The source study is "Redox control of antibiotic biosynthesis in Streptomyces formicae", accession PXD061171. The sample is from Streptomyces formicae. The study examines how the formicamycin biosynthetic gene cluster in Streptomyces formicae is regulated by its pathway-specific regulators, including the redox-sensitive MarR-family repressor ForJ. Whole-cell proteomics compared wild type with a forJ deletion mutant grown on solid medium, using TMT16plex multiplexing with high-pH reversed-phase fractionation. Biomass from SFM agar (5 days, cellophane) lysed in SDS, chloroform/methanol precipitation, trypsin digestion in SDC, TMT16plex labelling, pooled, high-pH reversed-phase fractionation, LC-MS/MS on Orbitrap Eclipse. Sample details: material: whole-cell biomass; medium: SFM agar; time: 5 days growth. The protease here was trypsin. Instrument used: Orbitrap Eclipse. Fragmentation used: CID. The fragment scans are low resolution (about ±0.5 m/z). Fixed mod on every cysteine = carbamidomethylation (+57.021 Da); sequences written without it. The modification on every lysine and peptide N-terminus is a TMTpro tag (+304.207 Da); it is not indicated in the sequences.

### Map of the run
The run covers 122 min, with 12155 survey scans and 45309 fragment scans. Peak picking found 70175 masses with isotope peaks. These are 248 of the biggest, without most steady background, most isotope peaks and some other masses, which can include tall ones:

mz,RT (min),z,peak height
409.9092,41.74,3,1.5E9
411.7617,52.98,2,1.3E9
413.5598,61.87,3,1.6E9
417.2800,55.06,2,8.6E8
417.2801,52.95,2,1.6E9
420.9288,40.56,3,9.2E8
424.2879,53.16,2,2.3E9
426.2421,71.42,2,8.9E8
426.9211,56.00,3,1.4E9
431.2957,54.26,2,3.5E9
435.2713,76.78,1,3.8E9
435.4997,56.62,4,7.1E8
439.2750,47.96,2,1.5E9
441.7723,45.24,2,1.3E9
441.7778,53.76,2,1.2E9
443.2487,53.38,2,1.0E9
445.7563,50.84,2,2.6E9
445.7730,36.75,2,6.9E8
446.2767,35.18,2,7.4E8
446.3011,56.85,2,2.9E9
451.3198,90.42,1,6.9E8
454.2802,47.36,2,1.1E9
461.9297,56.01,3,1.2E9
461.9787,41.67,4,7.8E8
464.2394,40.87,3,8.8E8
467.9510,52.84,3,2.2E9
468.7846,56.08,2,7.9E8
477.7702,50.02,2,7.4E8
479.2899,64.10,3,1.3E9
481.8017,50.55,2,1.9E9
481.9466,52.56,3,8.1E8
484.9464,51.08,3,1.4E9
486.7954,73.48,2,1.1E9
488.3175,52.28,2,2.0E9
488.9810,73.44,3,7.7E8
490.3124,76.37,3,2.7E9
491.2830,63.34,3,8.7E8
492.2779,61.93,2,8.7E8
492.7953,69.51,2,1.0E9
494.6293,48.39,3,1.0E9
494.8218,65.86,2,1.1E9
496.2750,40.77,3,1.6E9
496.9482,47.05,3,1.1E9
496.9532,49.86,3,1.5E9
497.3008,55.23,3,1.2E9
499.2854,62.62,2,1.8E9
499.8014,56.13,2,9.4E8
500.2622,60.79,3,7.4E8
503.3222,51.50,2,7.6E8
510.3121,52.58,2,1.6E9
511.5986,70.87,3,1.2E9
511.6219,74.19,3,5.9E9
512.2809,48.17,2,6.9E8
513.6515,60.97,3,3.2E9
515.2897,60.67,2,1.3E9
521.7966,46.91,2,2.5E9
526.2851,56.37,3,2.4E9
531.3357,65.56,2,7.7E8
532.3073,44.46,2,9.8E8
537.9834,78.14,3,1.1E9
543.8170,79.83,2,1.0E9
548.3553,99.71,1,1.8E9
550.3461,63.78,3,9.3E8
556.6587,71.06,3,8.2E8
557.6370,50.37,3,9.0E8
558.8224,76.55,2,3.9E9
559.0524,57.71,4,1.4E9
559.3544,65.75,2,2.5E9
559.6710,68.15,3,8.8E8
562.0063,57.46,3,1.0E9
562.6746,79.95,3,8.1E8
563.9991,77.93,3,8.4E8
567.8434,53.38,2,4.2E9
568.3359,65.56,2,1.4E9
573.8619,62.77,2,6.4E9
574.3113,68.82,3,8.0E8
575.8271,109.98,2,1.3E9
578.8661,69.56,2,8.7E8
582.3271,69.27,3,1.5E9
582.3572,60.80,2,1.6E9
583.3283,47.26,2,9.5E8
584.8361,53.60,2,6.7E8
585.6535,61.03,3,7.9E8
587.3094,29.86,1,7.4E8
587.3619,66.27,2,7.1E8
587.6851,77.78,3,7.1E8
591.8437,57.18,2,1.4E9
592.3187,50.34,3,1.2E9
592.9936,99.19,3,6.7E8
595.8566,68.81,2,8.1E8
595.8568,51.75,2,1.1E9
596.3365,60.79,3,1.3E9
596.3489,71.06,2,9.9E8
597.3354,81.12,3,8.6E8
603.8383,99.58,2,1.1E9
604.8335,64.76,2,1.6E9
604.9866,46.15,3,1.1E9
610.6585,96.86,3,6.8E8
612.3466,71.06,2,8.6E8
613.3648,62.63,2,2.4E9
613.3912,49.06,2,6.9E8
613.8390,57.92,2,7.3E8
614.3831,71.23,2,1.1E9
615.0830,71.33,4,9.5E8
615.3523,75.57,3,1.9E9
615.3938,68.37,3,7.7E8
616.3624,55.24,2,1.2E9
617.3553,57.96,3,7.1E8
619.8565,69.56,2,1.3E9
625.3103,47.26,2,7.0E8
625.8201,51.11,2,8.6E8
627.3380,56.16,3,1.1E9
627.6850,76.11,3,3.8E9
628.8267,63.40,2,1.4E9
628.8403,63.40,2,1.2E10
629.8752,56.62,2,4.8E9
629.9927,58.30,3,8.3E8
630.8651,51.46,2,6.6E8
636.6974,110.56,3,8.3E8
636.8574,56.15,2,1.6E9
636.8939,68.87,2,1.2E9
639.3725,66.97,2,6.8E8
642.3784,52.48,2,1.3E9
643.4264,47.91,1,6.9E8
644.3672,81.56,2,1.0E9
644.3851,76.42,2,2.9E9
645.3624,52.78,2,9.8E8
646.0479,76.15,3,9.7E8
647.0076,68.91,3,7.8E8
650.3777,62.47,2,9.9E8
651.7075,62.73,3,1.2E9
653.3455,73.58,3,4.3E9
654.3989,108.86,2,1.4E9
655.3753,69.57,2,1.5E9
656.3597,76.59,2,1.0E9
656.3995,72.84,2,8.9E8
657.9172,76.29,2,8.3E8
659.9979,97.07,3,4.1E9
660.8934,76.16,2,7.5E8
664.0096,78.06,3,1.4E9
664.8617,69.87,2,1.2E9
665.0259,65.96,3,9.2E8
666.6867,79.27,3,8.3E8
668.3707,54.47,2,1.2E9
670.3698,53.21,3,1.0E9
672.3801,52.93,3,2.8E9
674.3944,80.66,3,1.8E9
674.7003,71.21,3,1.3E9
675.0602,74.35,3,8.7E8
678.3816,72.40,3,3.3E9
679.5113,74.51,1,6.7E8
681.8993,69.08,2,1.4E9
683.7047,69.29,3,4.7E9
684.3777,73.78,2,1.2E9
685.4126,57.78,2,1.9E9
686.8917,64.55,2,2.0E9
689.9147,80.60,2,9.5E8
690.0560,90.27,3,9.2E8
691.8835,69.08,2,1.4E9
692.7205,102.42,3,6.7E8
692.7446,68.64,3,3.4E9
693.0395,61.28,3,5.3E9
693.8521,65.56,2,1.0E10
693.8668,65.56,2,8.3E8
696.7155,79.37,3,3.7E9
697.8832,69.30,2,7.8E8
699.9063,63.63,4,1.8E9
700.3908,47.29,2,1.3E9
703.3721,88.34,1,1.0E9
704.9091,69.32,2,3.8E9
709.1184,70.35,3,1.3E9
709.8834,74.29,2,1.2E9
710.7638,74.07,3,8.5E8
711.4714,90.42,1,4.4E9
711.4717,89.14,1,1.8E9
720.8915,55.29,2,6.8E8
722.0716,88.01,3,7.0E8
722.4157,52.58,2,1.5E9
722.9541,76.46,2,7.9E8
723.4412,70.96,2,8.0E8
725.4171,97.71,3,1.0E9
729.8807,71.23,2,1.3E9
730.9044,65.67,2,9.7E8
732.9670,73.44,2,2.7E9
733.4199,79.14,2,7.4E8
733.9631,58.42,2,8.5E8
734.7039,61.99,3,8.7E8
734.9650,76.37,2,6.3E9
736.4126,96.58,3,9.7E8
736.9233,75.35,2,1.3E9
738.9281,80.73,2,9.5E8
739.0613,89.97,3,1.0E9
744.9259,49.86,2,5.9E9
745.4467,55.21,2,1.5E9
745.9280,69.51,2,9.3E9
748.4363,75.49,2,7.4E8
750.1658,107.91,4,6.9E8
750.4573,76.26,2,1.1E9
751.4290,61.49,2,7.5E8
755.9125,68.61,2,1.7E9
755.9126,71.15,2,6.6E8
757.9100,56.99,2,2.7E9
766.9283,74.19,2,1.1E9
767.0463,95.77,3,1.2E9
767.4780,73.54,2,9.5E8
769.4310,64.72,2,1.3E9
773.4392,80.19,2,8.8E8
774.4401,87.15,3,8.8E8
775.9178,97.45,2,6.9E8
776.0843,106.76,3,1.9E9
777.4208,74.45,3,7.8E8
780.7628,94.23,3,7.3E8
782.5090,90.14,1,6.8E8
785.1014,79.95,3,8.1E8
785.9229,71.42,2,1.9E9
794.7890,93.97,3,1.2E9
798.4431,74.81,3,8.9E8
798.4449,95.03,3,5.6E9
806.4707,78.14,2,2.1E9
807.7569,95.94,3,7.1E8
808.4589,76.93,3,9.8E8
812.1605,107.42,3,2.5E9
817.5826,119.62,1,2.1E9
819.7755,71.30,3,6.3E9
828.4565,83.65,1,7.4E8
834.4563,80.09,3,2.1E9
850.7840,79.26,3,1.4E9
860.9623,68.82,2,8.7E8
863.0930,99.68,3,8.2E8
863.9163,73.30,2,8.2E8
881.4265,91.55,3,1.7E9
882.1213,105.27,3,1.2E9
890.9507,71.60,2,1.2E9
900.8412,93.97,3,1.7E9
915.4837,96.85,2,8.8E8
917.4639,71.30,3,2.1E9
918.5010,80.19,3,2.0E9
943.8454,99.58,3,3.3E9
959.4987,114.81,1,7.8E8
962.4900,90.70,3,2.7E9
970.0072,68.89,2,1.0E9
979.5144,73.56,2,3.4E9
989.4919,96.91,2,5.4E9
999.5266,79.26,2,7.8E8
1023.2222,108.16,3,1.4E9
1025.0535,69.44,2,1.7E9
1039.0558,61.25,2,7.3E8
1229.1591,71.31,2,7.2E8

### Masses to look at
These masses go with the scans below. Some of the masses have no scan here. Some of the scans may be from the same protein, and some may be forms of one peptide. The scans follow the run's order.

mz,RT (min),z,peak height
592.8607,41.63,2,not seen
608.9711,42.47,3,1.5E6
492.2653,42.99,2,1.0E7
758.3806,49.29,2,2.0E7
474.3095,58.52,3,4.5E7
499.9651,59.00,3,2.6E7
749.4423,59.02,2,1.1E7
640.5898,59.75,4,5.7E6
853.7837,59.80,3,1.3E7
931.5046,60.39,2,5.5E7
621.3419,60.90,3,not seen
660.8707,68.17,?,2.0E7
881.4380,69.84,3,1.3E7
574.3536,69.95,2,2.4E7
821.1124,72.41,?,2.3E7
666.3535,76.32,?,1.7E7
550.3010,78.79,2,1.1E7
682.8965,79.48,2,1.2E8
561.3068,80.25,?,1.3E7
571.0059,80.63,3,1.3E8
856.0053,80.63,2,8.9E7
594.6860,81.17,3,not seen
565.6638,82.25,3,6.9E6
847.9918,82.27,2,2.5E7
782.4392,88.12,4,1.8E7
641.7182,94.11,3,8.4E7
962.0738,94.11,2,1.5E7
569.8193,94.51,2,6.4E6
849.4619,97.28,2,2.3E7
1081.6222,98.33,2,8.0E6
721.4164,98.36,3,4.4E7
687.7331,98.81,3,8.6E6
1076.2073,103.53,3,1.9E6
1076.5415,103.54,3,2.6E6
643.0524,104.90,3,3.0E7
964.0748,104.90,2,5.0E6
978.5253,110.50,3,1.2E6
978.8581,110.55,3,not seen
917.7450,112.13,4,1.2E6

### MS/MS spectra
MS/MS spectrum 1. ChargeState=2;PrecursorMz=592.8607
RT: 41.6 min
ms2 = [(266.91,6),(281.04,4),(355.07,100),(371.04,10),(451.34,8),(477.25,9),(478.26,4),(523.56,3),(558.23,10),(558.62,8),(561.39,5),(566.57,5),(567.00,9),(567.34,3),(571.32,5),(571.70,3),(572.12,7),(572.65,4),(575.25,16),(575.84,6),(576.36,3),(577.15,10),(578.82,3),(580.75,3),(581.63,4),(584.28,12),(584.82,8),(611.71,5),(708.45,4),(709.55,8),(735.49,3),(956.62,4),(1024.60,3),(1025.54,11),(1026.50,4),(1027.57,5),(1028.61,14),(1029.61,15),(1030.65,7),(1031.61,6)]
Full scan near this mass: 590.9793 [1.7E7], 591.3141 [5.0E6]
Assignment: no peptide assigned

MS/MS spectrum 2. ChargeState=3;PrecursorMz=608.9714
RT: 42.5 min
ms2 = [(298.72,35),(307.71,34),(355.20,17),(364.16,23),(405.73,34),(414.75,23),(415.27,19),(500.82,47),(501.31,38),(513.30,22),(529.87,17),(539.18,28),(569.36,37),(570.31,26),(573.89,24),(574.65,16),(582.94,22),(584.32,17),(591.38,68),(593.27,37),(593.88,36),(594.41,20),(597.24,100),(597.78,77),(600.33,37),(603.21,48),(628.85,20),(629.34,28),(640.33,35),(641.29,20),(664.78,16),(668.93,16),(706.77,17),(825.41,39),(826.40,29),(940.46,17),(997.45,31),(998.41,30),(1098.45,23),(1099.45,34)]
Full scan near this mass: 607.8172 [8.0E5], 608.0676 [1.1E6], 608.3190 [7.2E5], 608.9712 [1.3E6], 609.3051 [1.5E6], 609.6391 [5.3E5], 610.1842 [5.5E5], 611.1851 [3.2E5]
Assignment: AHTLTGDGQAACYR [99%]
Source protein: Succinate dehydrogenase flavoprotein subunit (J4032_04535, A0ABY3WM14)
Assignments: 307.71 b3++; 364.16 b4++; 414.75 b5++; 500.82 b7++; 513.30 b2; 569.36 y4; 584.32 b9-H2O++; 593.27 b9++; 603.21 prec-H2O+++; 628.85 b10++; 640.33 y5; 641.29 y5 iso1; 664.78 b11++; 825.41 y7; 940.46 y8; 997.45 y9; 1098.45 y10

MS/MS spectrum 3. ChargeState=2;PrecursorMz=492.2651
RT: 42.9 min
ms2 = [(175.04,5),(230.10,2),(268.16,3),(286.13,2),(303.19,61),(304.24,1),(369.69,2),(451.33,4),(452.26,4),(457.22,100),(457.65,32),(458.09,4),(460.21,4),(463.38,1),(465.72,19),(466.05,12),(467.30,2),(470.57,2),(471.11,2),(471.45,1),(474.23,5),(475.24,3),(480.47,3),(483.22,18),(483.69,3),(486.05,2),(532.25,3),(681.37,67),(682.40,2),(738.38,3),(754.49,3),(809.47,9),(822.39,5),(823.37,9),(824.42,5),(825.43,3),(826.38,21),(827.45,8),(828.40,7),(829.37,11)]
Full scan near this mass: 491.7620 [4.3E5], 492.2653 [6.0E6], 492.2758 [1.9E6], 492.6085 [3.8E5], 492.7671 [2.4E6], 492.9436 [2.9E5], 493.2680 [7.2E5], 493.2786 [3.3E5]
Assignment: FGGDGAR [98%]
Source protein: Esterase/lipase/thioesterase (KY5_6711c, A0A291QJ27)
Assignments: 175.04 y1; 303.19 y3; 452.26 b1; 457.22 y5-H2O; 483.22 prec-H2O++; 532.25 y6; 681.37 b4; 682.40 b4 iso1; 738.38 b5; 809.47 b6

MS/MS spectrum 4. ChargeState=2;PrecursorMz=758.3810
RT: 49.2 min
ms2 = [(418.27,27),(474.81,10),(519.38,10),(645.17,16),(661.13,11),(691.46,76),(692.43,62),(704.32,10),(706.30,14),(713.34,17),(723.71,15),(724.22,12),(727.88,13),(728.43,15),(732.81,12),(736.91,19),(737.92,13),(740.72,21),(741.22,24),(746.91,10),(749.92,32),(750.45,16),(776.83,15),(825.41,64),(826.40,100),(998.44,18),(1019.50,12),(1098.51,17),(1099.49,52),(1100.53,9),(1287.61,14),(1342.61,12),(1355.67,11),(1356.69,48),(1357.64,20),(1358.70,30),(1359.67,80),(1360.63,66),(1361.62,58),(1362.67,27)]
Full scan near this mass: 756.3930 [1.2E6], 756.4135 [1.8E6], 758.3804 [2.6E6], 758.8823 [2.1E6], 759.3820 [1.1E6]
Assignment: LTGDGQAACYR [40%]; or other [60%]
Source protein: Succinate dehydrogenase flavoprotein subunit (J4032_04535, A0ABY3WM14), if the peptide is right
Assignments: 418.27 b1; 519.38 b2; 691.46 b4; 825.41 y7; 1098.51 y10

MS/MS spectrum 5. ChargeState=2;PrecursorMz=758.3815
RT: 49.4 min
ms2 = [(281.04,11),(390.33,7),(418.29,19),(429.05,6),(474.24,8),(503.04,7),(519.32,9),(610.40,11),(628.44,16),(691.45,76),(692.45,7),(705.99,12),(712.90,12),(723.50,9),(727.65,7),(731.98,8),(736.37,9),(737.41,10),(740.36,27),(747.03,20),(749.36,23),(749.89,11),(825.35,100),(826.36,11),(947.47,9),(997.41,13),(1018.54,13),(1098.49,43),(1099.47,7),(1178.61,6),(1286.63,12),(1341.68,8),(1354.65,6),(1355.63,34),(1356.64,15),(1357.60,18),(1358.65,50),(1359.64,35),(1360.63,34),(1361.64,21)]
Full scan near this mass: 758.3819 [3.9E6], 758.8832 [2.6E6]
Compared with scan 2, this peptide measures about 309.14 Da lighter. The peaks in common include scan 2's y7, y9 and y10.
Assignment: LTGDGQAACYR [99%]
Source protein: Succinate dehydrogenase flavoprotein subunit (J4032_04535, A0ABY3WM14)
Assignments: 390.33 a1; 418.29 b1; 519.32 b2; 691.45 b4; 692.45 b4 iso1; 749.36 prec-H2O++; 825.35 y7; 826.36 y7 iso1; 947.47 b7; 997.41 y9; 1018.54 b8; 1098.49 y10; 1099.47 y10 iso1; 1178.61 b9; 1341.68 b10

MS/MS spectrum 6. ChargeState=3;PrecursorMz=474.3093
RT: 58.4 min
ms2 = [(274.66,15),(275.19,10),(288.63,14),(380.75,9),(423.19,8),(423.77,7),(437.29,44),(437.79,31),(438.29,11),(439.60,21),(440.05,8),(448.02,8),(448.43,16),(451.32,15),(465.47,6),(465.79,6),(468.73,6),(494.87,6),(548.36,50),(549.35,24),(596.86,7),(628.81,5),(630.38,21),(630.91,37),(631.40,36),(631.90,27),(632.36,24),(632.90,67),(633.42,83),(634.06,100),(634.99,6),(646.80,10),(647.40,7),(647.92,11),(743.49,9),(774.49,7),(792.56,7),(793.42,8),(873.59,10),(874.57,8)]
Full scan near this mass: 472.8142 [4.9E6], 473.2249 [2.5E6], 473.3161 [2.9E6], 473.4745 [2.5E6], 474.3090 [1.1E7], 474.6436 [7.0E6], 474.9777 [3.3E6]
Assignment: RDALLPK [99%]
Source protein: Aminopeptidase (KY5_1803c, A0A291Q4Z8)
Assignments: 274.66 y2++; 288.63 b2++; 380.75 b4++; 423.19 y5++; 437.29 b5++; 451.32 y1; 548.36 y2; 549.35 y2 iso1; 630.38 b3-NH3; 647.40 b3; 774.49 y4; 873.59 b5

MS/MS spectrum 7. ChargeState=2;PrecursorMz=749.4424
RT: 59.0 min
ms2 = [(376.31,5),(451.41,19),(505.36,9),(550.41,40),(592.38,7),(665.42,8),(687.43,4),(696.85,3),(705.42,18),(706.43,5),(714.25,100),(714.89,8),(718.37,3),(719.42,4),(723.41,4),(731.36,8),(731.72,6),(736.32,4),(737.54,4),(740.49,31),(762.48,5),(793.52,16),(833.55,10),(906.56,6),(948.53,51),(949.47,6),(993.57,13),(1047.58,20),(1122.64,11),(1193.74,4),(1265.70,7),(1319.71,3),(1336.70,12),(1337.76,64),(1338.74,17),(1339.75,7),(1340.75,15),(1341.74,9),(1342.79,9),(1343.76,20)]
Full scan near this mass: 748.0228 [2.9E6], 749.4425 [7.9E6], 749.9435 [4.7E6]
Assignment: AESLGADVK [99%]
Source protein: Desferrioxamine E transporter (KY5_2920, A0A291Q8Q3)
Assignments: 376.31 b1; 451.41 y1; 505.36 b2; 550.41 y2; 592.38 b3; 665.42 y3; 687.43 b4-H2O; 705.42 b4; 706.43 b4 iso1; 718.37 y4-H2O; 719.42 y4-NH3; 740.49 prec-H2O++; 762.48 b5; 793.52 y5; 833.55 b6; 906.56 y6; 948.53 b7; 949.47 b7 iso1; 993.57 y7; 1047.58 b8; 1122.64 y8

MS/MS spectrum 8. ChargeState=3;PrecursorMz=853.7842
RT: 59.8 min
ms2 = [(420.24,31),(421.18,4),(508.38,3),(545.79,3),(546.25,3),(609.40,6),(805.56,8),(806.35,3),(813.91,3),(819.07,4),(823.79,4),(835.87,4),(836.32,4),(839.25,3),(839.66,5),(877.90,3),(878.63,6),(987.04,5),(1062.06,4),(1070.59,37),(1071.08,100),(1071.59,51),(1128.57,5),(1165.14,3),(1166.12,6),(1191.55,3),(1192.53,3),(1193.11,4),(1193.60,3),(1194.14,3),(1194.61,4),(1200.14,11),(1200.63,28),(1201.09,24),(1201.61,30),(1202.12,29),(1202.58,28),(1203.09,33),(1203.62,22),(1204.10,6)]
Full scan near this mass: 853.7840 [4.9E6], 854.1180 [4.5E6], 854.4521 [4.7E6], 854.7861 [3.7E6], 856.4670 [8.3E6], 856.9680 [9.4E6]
Assignment: DPAGGTYCLTEREPVTGK [90%]
Source protein: Glyoxalase PtlL in pentalenolactone biosynthesis (KY5_7427, A0A291QLX5)
Assignments: 420.24 b1; 421.18 b1 iso1; 508.38 y2; 545.79 y7++; 609.40 y3; 805.56 y5; 877.90 b13++; 1070.59 y17++; 1201.61 y8-H2O

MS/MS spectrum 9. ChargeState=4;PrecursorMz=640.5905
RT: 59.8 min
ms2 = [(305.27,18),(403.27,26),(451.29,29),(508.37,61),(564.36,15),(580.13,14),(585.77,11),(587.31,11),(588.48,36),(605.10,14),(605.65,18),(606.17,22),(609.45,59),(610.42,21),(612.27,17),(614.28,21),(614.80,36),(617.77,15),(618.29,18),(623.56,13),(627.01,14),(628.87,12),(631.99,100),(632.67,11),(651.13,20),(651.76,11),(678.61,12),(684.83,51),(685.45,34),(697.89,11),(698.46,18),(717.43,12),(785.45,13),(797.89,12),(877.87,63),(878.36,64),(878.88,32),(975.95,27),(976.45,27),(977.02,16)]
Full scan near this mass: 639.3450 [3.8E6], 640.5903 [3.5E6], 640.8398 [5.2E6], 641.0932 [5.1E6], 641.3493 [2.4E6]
The same neutral mass as scan 8, at another charge and at about the same time. Shared peaks include that scan's b13++, y2 and y3.
Assignment: DPAGGTYCLTEREPVTGK [99%]
Source protein: Glyoxalase PtlL in pentalenolactone biosynthesis (KY5_7427, A0A291QLX5)
Assignments: 305.27 y3++; 403.27 y5++; 451.29 y1; 508.37 y2; 588.48 b3; 609.45 y3; 610.42 y3 iso1; 717.43 y10++; 785.45 b6-H2O; 797.89 y11++; 878.36 b13++; 976.45 b15++

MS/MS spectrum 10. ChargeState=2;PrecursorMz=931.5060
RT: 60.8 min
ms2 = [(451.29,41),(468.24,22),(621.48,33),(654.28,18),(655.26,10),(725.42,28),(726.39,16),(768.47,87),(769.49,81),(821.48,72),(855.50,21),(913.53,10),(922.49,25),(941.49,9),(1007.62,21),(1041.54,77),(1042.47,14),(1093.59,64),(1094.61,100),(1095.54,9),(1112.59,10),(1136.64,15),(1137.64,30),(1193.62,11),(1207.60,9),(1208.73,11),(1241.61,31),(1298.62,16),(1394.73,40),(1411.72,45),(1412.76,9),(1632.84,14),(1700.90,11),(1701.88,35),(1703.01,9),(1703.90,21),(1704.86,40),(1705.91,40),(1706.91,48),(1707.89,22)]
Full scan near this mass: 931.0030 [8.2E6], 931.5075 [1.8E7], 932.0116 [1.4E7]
Assignment: YGGSSVADAEGIK [80%]; or YGGSVSADAEGIK [10%]
The peaks leave doubt about the order of one residue pair.
Source protein: Aspartokinase (KY5_4287, A0A291QCX7), if the peptide is right
Assignments (top candidate): 451.29 y1; 468.24 b1; 621.48 y3; 821.48 y5; 855.50 b6; 922.49 prec-H2O++; 1007.62 y7; 1041.54 b8; 1042.47 b8 iso1; 1094.61 b9-H2O; 1095.54 b9-H2O iso1; 1112.59 b9; 1193.62 y9; 1241.61 b10; 1298.62 b11; 1394.73 y12; 1411.72 b12; 1412.76 b12 iso1

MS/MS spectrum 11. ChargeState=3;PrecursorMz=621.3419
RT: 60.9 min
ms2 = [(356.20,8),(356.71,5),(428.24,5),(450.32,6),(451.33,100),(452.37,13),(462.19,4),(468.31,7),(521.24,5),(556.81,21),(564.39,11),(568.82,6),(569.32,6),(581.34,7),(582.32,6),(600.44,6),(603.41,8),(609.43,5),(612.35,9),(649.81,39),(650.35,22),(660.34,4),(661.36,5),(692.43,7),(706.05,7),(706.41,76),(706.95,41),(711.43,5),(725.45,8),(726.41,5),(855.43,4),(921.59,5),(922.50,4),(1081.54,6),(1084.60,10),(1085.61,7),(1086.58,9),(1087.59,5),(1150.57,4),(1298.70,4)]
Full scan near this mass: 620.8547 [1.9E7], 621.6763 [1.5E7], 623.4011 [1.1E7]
Assignment: YGGSSVADAEGIK [90%]
Source protein: Aspartokinase (KY5_4287, A0A291QCX7)
Assignments: 428.24 b6++; 451.33 y1; 452.37 y1 iso1; 468.31 b1; 521.24 b8++; 556.81 b9++; 564.39 y2; 603.41 y3-H2O; 612.35 b10-H2O++; 649.81 b11++; 660.34 y11-H2O++; 706.41 b12++; 855.43 b6; 1084.60 a9; 1298.70 b11

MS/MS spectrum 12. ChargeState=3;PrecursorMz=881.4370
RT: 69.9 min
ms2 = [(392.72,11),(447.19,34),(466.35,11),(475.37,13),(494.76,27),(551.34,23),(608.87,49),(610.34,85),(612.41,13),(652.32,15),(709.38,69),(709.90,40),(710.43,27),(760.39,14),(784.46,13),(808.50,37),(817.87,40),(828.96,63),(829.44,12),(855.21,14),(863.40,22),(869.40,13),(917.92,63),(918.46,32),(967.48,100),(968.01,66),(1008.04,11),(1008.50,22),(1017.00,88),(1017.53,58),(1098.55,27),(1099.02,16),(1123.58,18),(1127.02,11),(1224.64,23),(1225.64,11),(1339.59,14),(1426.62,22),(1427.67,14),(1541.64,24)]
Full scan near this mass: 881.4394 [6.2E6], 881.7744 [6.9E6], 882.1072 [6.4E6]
Assignment: AVHTAFGLDSDTDEAVVYGGTGR [99%]
Source protein: Aspartokinase (KY5_4287, A0A291QCX7)
Assignments: 392.72 b5++; 447.19 y5; 466.35 b6++; 475.37 b2; 494.76 b7++; 551.34 b8++; 608.87 b9++; 610.34 y6; 612.41 b3; 652.32 b10++; 709.38 y7; 709.90 b11++; 760.39 b12++; 784.46 b5; 808.50 y8; 817.87 b13++; 917.92 b15++; 967.48 b16++; 1008.04 b17-H2O++; 1008.50 y10; 1017.00 b17++; 1098.55 b18++; 1123.58 y11; 1127.02 b19++; 1224.64 y12; 1225.64 y12 iso1; 1339.59 y13; 1426.62 y14; 1427.67 y14 iso1; 1541.64 y15

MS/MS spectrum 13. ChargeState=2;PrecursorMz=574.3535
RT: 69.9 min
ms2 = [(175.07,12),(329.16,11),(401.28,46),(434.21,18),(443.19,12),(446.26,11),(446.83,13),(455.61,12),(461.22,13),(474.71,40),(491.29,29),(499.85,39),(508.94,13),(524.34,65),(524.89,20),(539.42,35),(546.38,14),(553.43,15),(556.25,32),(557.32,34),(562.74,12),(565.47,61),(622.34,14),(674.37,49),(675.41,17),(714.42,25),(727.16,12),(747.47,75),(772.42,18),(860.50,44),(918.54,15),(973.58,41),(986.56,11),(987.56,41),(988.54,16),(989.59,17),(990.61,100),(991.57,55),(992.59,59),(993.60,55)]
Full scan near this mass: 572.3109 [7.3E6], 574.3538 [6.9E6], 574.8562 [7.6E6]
Assignment: EALEIIR [85%]; or other [15%]
Source protein: Luciferase-like domain-containing protein (KY5_7573, A0A291QLK5)
Assignments: 175.07 y1; 401.28 y3; 434.21 b1; 565.47 prec-H2O++; 714.42 y6; 747.47 b4; 860.50 b5; 973.58 b6

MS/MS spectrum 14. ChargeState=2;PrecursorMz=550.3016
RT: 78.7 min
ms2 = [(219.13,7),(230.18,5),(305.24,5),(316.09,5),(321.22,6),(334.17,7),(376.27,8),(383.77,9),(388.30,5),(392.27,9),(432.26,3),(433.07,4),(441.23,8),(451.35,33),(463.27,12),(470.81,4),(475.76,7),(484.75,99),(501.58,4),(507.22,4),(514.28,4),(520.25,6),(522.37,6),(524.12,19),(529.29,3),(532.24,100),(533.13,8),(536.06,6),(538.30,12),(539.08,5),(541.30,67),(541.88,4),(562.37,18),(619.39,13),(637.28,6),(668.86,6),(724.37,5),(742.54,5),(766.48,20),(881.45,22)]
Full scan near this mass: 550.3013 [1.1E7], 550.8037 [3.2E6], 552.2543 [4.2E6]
Assignment: ASVGFDSL [99%]
Source protein: Aspartokinase (KY5_4287, A0A291QCX7)
Assignments: 219.13 y2; 316.09 y3-H2O; 334.17 y3; 376.27 b1; 463.27 b2; 520.25 y5-H2O; 538.30 y5; 541.30 prec-H2O++; 562.37 b3; 619.39 b4; 637.28 y6; 724.37 y7; 766.48 b5; 881.45 b6

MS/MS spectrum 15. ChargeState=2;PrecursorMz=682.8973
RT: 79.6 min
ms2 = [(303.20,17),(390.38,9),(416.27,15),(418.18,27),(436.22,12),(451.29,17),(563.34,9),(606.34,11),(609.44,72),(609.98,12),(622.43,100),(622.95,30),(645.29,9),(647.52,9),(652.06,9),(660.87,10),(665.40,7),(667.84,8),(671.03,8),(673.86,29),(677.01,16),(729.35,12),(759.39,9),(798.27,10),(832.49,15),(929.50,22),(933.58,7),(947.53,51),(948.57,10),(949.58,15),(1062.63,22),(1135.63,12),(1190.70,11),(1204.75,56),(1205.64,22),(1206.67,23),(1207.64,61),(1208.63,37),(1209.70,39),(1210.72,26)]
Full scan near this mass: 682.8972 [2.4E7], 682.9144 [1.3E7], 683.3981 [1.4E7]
Assignment: MGILLTEGAR [90%]
Source protein: Succinate dehydrogenase flavoprotein subunit (J4032_04535, A0ABY3WM14)
Assignments: 303.20 y3; 436.22 b1; 606.34 b3; 673.86 prec-H2O++; 759.39 y7; 832.49 b5; 929.50 y9; 933.58 b6; 1062.63 b7; 1190.70 b9

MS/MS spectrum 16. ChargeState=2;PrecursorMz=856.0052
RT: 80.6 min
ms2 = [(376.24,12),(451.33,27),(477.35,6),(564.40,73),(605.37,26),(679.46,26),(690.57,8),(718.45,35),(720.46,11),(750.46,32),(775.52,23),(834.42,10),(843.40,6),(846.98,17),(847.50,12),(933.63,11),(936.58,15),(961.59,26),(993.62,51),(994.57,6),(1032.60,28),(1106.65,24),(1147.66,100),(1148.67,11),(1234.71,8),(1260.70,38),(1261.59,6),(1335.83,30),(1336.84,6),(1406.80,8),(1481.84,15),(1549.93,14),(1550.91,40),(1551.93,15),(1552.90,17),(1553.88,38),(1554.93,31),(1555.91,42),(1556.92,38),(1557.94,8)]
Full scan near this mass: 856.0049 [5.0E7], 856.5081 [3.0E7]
Assignment: ATQLGWADLK [99%]
Source protein: Aminopeptidase (KY5_1803c, A0A291Q4Z8)
Assignments: 376.24 b1; 451.33 y1; 477.35 b2; 564.40 y2; 605.37 b3; 679.46 y3; 690.57 a4; 718.45 b4; 750.46 y4; 775.52 b5; 846.98 prec-H2O++; 933.63 a6; 936.58 y5; 961.59 b6; 993.62 y6; 994.57 y6 iso1; 1032.60 b7; 1106.65 y7; 1147.66 b8; 1148.67 b8 iso1; 1234.71 y8; 1260.70 b9; 1261.59 b9 iso1; 1335.83 y9; 1336.84 y9 iso1

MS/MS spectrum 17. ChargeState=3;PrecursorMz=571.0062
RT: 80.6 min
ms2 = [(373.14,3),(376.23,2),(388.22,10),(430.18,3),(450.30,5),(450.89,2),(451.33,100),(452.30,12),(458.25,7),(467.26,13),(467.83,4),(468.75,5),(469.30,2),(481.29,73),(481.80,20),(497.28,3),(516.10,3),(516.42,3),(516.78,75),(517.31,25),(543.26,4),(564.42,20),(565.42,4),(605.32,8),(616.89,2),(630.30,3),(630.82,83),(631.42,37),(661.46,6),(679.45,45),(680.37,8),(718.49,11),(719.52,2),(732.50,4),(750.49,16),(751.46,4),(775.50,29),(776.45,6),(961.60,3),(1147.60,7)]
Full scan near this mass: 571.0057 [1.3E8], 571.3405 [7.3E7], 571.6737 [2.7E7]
The same neutral mass as scan 16, in a different charge state and at about the same time. Shared peaks include that scan's b4, b5, b6, b8, y1, y2, y3 and y4.
Assignment: ATQLGWADLK [99%]
Source protein: Aminopeptidase (KY5_1803c, A0A291Q4Z8)
Assignments: 376.23 b1; 388.22 b5++; 451.33 y1; 452.30 y1 iso1; 468.75 y5++; 481.29 b6++; 497.28 y6++; 516.78 b7++; 564.42 y2; 605.32 b3; 630.82 b9++; 661.46 y3-H2O; 679.45 y3; 680.37 y3 iso1; 718.49 b4; 719.52 b4 iso1; 732.50 y4-H2O; 750.49 y4; 751.46 y4 iso1; 775.50 b5; 776.45 b5 iso1; 961.60 b6; 1147.60 b8

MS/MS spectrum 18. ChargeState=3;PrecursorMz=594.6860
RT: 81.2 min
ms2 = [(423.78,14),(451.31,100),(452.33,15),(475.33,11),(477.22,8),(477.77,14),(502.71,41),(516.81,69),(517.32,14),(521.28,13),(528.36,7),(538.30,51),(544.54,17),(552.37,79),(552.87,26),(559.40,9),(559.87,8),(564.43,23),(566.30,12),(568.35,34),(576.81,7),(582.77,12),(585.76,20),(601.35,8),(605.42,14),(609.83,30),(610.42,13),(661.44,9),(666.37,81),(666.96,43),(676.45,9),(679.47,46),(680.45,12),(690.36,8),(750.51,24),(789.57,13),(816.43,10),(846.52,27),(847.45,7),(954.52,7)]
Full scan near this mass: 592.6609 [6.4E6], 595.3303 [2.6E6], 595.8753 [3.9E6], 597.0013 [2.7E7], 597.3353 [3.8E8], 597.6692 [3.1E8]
Relative to scan 17, the neutral mass is about 71.04 Da heavier. The peaks in common include that scan's y1, y2, y3 and y4. Moved by the same mass, divided by the ion's charge: that scan's b3 to 676.45 (b4 here), b4 to 789.57 (b5 here), b5 to 846.52 (b6 here), b5++ to 423.78 (b6++ here), b6++ to 516.81 (b7++ here).
Assignment: AATQLGWADLK [99%]
Source protein: Aminopeptidase (KY5_1803c, A0A291Q4Z8)
Assignments: 423.78 b6++; 451.31 y1; 452.33 y1 iso1; 516.81 b7++; 552.37 b8++; 564.43 y2; 609.83 b9++; 661.44 y3-H2O; 666.37 b10++; 676.45 b4; 679.47 y3; 680.45 y3 iso1; 750.51 y4; 789.57 b5; 846.52 b6; 847.45 b6 iso1

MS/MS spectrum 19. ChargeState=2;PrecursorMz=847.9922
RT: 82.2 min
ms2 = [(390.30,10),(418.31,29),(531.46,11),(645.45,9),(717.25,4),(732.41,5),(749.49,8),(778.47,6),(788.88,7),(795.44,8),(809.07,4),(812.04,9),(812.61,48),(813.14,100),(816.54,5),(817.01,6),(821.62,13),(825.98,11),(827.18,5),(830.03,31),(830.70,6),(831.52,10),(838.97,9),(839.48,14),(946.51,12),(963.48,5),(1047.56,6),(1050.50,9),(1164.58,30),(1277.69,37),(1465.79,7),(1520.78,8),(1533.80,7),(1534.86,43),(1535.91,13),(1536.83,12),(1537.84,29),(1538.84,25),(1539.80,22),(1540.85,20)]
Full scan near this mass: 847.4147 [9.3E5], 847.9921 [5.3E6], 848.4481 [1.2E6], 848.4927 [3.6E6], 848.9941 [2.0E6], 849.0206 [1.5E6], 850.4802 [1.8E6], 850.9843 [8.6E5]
Assignment: LINSDVTFQVVR [99%]
Source protein: Putative lipoprotein (KY5_3557, A0A291QAS8)
Assignments: 390.30 a1; 418.31 b1; 531.46 b2; 645.45 b3; 749.49 y6; 831.52 y7-NH3; 838.97 prec-H2O++; 946.51 b6; 963.48 y8; 1047.56 b7; 1050.50 y9; 1164.58 y10; 1277.69 y11; 1520.78 b11

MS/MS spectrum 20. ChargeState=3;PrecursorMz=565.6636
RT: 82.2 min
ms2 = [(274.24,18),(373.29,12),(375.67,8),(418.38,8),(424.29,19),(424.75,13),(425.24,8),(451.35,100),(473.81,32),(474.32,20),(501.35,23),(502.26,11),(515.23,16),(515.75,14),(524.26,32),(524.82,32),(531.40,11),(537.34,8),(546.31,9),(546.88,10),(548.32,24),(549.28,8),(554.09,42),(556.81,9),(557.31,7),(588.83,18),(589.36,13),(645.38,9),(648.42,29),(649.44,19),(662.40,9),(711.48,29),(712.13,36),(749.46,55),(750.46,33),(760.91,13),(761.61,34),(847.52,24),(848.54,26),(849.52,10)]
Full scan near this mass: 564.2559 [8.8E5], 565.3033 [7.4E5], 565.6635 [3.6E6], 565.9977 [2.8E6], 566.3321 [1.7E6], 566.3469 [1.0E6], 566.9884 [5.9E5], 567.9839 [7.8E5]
The same neutral mass as scan 19, in a different charge state and at about the same time. The peaks in common include that scan's b1, b2, b3 and y6.
Assignment: LINSDVTFQVVR [99%]
Source protein: Putative lipoprotein (KY5_3557, A0A291QAS8)
Assignments: 274.24 y2; 373.29 y3; 375.67 y6++; 418.38 b1; 424.75 y7++; 473.81 b6++; 501.35 y4; 524.26 b7++; 531.40 b2; 588.83 b8-H2O++; 645.38 b3; 648.42 y5; 711.48 b10++; 749.46 y6; 750.46 y6 iso1; 760.91 b11++; 847.52 b5; 848.54 y7; 849.52 y7 iso1

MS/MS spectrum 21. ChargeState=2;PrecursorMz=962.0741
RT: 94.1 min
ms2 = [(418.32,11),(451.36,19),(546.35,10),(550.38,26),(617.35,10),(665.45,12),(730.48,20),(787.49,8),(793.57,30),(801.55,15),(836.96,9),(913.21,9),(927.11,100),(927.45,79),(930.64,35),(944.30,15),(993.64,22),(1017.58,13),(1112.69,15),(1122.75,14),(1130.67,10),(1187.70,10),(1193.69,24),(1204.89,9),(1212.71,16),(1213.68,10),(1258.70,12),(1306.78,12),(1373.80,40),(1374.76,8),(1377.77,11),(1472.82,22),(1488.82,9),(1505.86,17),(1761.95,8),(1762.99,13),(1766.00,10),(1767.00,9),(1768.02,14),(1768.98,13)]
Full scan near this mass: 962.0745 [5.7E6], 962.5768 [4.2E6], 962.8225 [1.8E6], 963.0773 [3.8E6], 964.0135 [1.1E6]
Compared with scan 7, the neutral mass is about 425.26 Da heavier. Recurring here: that scan's y1, y2, y3, y5, y7 and y8. Moved by the same mass: that scan's b1 to 801.55 (b5 here), b2 to 930.64 (b6 here), b3 to 1017.58 (b7 here), b4 to 1130.67 (b8 here), b5 to 1187.70 (b9 here).
Assignment: IQALAESLGADVK [99%]
Source protein: Desferrioxamine E transporter (KY5_2920, A0A291Q8Q3)
Assignments: 418.32 b1; 451.36 y1; 546.35 b2; 550.38 y2; 617.35 b3; 665.45 y3; 730.48 b4; 793.57 y5; 801.55 b5; 930.64 b6; 993.64 y7; 1017.58 b7; 1112.69 b8-H2O; 1122.75 y8; 1130.67 b8; 1187.70 b9; 1193.69 y9; 1258.70 b10; 1306.78 y10; 1373.80 b11; 1374.76 b11 iso1; 1377.77 y11; 1472.82 b12; 1488.82 y12-NH3; 1505.86 y12

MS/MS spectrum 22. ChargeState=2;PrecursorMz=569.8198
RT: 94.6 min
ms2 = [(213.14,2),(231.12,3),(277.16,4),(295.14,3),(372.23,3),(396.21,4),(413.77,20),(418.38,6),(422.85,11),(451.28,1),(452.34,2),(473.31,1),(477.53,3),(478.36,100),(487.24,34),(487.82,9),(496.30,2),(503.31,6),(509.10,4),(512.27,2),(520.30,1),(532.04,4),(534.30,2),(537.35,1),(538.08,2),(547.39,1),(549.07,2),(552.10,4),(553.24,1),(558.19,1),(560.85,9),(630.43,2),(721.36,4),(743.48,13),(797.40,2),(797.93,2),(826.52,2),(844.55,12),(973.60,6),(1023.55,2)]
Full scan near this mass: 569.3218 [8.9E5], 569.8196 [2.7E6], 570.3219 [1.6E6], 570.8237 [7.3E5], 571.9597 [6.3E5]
Assignment: LPDITEF [99%]
Source protein: Succinate dehydrogenase flavoprotein subunit (J4032_04535, A0ABY3WM14)
Assignments: 277.16 y2-H2O; 295.14 y2; 396.21 y3; 418.38 b1; 487.24 a2; 560.85 prec-H2O++; 630.43 b3; 721.36 y6; 743.48 b4; 826.52 b5-H2O; 844.55 b5; 973.60 b6

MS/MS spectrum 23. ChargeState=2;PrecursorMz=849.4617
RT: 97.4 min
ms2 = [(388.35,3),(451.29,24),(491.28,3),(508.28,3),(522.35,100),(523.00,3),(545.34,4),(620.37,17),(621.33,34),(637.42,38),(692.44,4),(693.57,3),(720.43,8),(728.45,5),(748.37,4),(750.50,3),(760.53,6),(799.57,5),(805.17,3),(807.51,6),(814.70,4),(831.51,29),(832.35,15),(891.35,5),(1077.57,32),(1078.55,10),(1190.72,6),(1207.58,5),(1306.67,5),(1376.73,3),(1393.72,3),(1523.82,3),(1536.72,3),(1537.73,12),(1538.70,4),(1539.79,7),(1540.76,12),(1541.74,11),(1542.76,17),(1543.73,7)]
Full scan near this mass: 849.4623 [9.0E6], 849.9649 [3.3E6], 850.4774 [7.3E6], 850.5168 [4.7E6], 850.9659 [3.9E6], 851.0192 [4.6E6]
Assignment: SVEQLTDIWFR [99%]
Source protein: alpha-L-fucosidase (KY5_7380, A0A291QLF8)
Assignments: 508.28 y3; 620.37 b3; 621.33 y4; 720.43 a4; 748.37 b4; 1077.57 b7; 1078.55 y8; 1190.72 b8; 1207.58 y9; 1306.67 y10; 1376.73 b9; 1523.82 b10

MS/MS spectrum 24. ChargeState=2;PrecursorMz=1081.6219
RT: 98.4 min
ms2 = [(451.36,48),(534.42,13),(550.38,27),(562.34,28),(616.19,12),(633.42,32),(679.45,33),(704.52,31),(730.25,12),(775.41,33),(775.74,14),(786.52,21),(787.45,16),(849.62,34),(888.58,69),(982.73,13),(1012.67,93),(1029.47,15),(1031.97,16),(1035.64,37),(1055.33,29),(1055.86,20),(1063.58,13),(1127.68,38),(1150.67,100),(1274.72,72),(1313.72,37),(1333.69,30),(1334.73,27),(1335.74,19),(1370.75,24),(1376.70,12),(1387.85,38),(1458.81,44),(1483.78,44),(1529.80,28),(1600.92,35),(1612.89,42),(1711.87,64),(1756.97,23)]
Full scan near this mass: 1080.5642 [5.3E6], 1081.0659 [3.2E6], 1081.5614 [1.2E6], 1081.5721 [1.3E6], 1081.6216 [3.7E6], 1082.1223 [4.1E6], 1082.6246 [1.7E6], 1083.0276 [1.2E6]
Assignment: TGVAAALFDYGIEVK [99%]
Source protein: Desferrioxamine E transporter (KY5_2920, A0A291Q8Q3)
Assignments: 451.36 y1; 534.42 a3; 550.38 y2; 562.34 b3; 633.42 b4; 679.45 y3; 704.52 b5; 730.25 y10++; 775.41 b6; 849.62 y5; 888.58 b7; 1012.67 y6; 1035.64 b8; 1127.68 y7; 1150.67 b9; 1274.72 y8; 1313.72 b10; 1370.75 b11; 1387.85 y9; 1458.81 y10; 1483.78 b12; 1529.80 y11; 1600.92 y12; 1612.89 b13; 1711.87 b14; 1756.97 y14

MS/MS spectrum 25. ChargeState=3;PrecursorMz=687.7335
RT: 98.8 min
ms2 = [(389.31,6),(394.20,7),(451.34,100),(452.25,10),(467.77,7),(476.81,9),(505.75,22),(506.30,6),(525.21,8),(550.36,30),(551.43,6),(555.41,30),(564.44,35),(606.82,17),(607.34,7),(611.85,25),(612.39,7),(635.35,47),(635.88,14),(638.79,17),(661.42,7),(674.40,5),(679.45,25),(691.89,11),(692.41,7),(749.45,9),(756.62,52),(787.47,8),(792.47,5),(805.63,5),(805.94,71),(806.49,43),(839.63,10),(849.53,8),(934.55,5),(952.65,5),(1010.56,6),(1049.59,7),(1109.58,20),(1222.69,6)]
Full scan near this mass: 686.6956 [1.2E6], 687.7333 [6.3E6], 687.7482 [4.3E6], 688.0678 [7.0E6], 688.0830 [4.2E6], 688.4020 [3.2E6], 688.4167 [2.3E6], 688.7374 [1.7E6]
Relative to scan 24, this peptide measures about 101.05 Da lighter. Shared peaks include that scan's y1, y2, y3 and y5. Moved by the same mass: scan 24's b6 to 674.40 (b5 here), b7 to 787.47 (b6 here), b8 to 934.55 (b7 here), b9 to 1049.59 (b8 here).
Assignment: GVAAALFDYGIEVK [99%]
Source protein: Desferrioxamine E transporter (KY5_2920, A0A291Q8Q3)
Assignments: 394.20 b6++; 451.34 y1; 452.25 y1 iso1; 467.77 b7++; 525.21 b8++; 550.36 y2; 551.43 y2 iso1; 555.41 y7-H2O++; 564.44 y7++; 606.82 b9++; 635.35 b10++; 661.42 y3-H2O; 674.40 b5; 679.45 y3; 691.89 b11++; 756.62 b12++; 787.47 b6; 792.47 y4; 805.94 b13++; 849.53 y5; 934.55 b7; 1049.59 b8; 1109.58 y7-H2O

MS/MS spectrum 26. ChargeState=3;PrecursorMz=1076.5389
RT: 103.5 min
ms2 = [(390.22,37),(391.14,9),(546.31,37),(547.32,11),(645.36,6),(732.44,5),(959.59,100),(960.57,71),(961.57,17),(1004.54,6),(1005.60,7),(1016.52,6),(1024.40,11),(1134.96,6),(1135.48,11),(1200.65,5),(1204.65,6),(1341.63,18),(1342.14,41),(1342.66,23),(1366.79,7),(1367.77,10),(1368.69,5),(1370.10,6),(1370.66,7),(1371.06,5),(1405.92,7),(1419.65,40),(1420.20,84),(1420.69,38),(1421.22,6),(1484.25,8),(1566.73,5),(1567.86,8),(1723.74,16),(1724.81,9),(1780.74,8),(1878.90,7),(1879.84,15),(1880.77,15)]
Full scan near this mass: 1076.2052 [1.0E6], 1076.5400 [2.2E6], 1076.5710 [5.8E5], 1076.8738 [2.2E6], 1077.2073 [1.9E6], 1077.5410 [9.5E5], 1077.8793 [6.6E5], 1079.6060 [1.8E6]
Assignment: AVAGEAGVPFYSISGSDFVEM[Oxidation]FVGVGASR with an M+1 precursor [85%]; or other [15%]
Source protein: ATP-dependent zinc metalloprotease FtsH (ftsH, A0A291QCN8)
Assignments: 390.22 y4; 391.14 y4 iso1; 546.31 y6; 547.32 y6 iso1; 645.36 y7; 732.44 b5; 959.59 b8; 960.57 b8 iso1; 1134.96 y21++; 1135.48 b20-H2O++; 1341.63 y26++ or b23++; 1366.79 b11; 1367.77 y27-H2O++; 1370.10 b24++; 1419.65 b25++; 1566.73 b13

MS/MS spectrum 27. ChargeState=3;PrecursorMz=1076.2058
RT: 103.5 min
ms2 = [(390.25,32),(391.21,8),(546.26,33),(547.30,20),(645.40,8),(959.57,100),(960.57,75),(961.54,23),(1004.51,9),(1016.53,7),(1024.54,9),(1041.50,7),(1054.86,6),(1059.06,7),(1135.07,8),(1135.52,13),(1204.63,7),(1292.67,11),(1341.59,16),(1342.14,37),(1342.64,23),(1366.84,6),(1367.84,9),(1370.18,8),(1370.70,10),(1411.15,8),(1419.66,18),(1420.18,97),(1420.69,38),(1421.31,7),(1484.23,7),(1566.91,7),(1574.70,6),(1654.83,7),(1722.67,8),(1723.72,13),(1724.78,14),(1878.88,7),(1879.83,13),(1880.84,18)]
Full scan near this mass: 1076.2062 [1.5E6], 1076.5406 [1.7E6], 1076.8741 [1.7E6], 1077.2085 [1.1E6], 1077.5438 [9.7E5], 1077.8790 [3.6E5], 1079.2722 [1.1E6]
Assignment: AVAGEAGVPFYSISGSDFVEM[Oxidation]FVGVGASR [60%]; or other [40%]
Source protein: ATP-dependent zinc metalloprotease FtsH (ftsH, A0A291QCN8), if the peptide is right
Assignments: 390.25 y4; 391.21 y4 iso1; 546.26 y6 or b3; 645.40 y7; 959.57 b8; 960.57 b8 iso1; 1135.52 b20-H2O++; 1341.59 y26++ or b23++; 1366.84 b11; 1367.84 y27-H2O++; 1419.66 b25++; 1566.91 b13

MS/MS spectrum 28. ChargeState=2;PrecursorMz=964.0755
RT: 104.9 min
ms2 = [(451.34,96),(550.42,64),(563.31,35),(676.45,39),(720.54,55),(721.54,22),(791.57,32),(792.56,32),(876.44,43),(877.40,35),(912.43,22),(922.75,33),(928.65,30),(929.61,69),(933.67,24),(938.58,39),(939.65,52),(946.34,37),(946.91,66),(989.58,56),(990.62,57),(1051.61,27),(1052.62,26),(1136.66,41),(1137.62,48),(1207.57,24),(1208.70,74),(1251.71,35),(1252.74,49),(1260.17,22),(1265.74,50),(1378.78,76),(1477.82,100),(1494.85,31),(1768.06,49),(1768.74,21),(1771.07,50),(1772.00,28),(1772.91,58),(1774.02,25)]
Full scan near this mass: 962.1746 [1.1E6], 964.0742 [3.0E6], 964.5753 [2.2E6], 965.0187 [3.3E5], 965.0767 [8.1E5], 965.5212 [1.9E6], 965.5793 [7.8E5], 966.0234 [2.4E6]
Assignment: EEIAEIFAGIVK [99%]
Source protein: ATP-dependent zinc metalloprotease FtsH (ftsH, A0A291QCN8)
Assignments: 451.34 y1; 550.42 y2; 563.31 b2; 676.45 b3; 720.54 y4; 721.54 y4 iso1; 791.57 y5; 876.44 b5; 938.58 y6; 989.58 b6; 1051.61 y7; 1136.66 b7; 1207.57 b8; 1251.71 y9

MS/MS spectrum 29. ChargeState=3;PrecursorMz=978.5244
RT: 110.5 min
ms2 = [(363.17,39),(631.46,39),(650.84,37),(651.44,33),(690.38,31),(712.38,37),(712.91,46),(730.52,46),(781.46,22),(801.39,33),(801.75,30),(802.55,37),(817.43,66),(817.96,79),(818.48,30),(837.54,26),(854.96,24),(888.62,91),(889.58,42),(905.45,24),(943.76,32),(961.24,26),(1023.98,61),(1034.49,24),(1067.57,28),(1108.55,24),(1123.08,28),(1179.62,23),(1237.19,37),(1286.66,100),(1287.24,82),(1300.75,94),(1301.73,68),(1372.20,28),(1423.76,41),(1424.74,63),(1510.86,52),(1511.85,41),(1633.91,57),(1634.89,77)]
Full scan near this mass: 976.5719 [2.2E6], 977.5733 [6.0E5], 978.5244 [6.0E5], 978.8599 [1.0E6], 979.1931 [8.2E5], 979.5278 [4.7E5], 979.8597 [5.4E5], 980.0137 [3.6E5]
Assignment: GVAVVASPEDAPLPFAAEAFDLVTSR [99%]
Source protein: Methyltransferase type 11 domain-containing protein (KY5_5148, A0A291QF76)
Assignments: 363.17 y3; 631.46 b4; 690.38 y6; 712.38 y13++; 730.52 b5; 817.43 y15++; 837.54 y7; 888.62 b7; 889.58 b7 iso1; 1023.98 y19++; 1108.55 y10; 1123.08 b20++; 1179.62 y11; 1286.66 y25++; 1300.75 b11; 1301.73 b11 iso1; 1423.76 y13; 1510.86 b13; 1511.85 b13 iso1; 1633.91 y15

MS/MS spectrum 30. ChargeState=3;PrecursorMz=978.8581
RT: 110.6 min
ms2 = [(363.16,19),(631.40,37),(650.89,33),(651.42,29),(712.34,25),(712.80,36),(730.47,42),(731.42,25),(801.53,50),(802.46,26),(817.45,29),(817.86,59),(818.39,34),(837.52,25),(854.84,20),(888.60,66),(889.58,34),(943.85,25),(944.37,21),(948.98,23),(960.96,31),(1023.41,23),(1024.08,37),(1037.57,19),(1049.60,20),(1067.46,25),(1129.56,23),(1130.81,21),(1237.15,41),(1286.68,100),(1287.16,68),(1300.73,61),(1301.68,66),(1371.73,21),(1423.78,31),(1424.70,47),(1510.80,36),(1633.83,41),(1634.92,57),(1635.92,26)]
Assignment: GVAVVASPEDAPLPFAAEAFDLVTSR with an M+1 precursor [90%]
Source protein: Methyltransferase type 11 domain-containing protein (KY5_5148, A0A291QF76)
Assignments: 363.16 y3; 631.40 b4; 650.89 b11++; 712.80 y13++; 730.47 b5; 731.42 b5 iso1; 801.53 b6; 802.46 b6 iso1; 817.86 y15++; 837.52 y7; 888.60 b7; 889.58 b7 iso1; 948.98 b17++; 1023.41 y19++; 1037.57 y9; 1067.46 y20++; 1287.16 y25++; 1300.73 b11; 1423.78 y13; 1510.80 b13; 1633.83 y15

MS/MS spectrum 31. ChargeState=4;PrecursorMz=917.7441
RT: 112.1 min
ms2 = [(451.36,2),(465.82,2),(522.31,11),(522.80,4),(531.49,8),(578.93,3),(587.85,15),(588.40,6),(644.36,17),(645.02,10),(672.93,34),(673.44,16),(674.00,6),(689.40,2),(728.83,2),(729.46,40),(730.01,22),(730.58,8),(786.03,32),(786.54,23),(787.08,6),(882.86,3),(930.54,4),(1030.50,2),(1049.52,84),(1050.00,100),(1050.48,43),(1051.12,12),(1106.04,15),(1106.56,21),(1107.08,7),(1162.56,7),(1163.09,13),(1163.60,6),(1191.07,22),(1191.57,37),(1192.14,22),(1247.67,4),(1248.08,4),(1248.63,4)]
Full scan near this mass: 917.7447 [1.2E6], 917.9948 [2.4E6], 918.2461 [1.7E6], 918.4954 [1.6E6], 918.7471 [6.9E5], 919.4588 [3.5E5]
Assignment: ALAETGTLLLGLLPAADTLEGDAEVTTAHAICR [90%]
Source protein: NACHT domain-containing protein (KY5_6371, A0A291QI41)
Assignments: 531.49 b8++; 587.85 b9++; 644.36 y18+++ or b10++; 689.40 b4; 729.46 b12++; 786.03 b13++; 1049.52 y20++; 1106.04 y21++; 1162.56 y22++; 1191.57 y23++

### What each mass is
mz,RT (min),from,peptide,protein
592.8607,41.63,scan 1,not assigned,-
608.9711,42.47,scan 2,AHTLTGDGQAACYR,Succinate dehydrogenase flavoprotein subunit (A0ABY3WM14)
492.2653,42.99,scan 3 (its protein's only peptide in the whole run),FGGDGAR,Esterase/lipase/thioesterase (A0A291QJ27) (rests on one peptide)
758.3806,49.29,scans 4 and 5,LTGDGQAACYR,Succinate dehydrogenase flavoprotein subunit (A0ABY3WM14)
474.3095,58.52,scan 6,RDALLPK,Aminopeptidase (A0A291Q4Z8)
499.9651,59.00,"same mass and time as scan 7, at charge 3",AESLGADVK,Desferrioxamine E transporter (A0A291Q8Q3)
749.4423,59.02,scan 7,AESLGADVK,Desferrioxamine E transporter (A0A291Q8Q3)
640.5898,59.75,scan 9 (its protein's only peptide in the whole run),DPAGGTYCLTEREPVTGK,Glyoxalase PtlL in pentalenolactone biosynthesis (A0A291QLX5) (rests on one peptide)
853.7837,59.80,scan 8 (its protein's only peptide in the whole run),DPAGGTYCLTEREPVTGK,Glyoxalase PtlL in pentalenolactone biosynthesis (A0A291QLX5) (rests on one peptide)
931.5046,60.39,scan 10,YGGSSVADAEGIK (uncertain),"Aspartokinase (A0A291QCX7), if the peptide is right"
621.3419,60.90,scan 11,YGGSSVADAEGIK,Aspartokinase (A0A291QCX7)
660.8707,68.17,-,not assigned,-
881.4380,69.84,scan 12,AVHTAFGLDSDTDEAVVYGGTGR,Aspartokinase (A0A291QCX7)
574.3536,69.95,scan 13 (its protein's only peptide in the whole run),EALEIIR,Luciferase-like domain-containing protein (A0A291QLK5) (rests on one peptide)
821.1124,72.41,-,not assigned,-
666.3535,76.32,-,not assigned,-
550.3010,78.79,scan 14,ASVGFDSL,Aspartokinase (A0A291QCX7)
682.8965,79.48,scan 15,MGILLTEGAR,Succinate dehydrogenase flavoprotein subunit (A0ABY3WM14)
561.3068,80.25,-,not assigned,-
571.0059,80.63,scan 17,ATQLGWADLK,Aminopeptidase (A0A291Q4Z8)
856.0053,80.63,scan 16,ATQLGWADLK,Aminopeptidase (A0A291Q4Z8)
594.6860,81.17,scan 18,AATQLGWADLK,Aminopeptidase (A0A291Q4Z8)
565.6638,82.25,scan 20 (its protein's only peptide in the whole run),LINSDVTFQVVR,Putative lipoprotein (A0A291QAS8) (rests on one peptide)
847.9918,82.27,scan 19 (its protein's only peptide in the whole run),LINSDVTFQVVR,Putative lipoprotein (A0A291QAS8) (rests on one peptide)
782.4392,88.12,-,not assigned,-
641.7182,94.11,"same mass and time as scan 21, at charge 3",IQALAESLGADVK,Desferrioxamine E transporter (A0A291Q8Q3)
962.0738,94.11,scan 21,IQALAESLGADVK,Desferrioxamine E transporter (A0A291Q8Q3)
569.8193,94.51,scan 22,LPDITEF,Succinate dehydrogenase flavoprotein subunit (A0ABY3WM14)
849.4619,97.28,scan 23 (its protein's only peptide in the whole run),SVEQLTDIWFR,alpha-L-fucosidase (A0A291QLF8) (rests on one peptide)
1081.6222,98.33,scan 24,TGVAAALFDYGIEVK,Desferrioxamine E transporter (A0A291Q8Q3)
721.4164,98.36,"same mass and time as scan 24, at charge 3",TGVAAALFDYGIEVK,Desferrioxamine E transporter (A0A291Q8Q3)
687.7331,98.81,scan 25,GVAAALFDYGIEVK,Desferrioxamine E transporter (A0A291Q8Q3)
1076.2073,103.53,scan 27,AVAGEAGVPFYSISGSDFVEM[Oxidation]FVGVGASR (uncertain),"ftsH, if the peptide is right"
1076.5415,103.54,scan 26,AVAGEAGVPFYSISGSDFVEM[Oxidation]FVGVGASR with an M+1 precursor,ftsH
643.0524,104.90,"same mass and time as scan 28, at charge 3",EEIAEIFAGIVK,ftsH
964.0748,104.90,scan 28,EEIAEIFAGIVK,ftsH
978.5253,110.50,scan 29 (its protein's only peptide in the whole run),GVAVVASPEDAPLPFAAEAFDLVTSR,Methyltransferase type 11 domain-containing protein (A0A291QF76) (rests on one peptide)
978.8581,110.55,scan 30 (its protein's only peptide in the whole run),GVAVVASPEDAPLPFAAEAFDLVTSR with an M+1 precursor,Methyltransferase type 11 domain-containing protein (A0A291QF76) (rests on one peptide)
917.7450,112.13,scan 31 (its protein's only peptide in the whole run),ALAETGTLLLGLLPAADTLEGDAEVTTAHAICR,NACHT domain-containing protein (A0A291QI41) (rests on one peptide)

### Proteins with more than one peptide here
- Scans 2, 5, 15 and 22: 4 peptides of Succinate dehydrogenase flavoprotein subunit (J4032_04535, A0ABY3WM14). These scans cover residues 215-228, 249-258 and 326-332 of its 584 residues. Scan 4 may belong here too.
- Scans 6, 16, 17 and 18: 3 peptides of Aminopeptidase (KY5_1803c, A0A291Q4Z8). These scans cover residues 243-249 and 335-345 of its 450 residues.
- Scans 7, 21, 24 and 25: 4 peptides of Desferrioxamine E transporter (KY5_2920, A0A291Q8Q3). These scans cover residues 78-92 and 185-197 of its 355 residues.
- Scans 11, 12 and 14: 3 peptides of Aspartokinase (KY5_4287, A0A291QCX7). These scans cover residues 8-20, 332-339 and 401-423 of its 423 residues. Scan 10 may belong here too.
- Scans 26 and 28: 2 peptides of ATP-dependent zinc metalloprotease FtsH (ftsH, A0A291QCN8). These scans cover residues 212-240 and 593-604 of its 663 residues. Scan 27 may belong here too.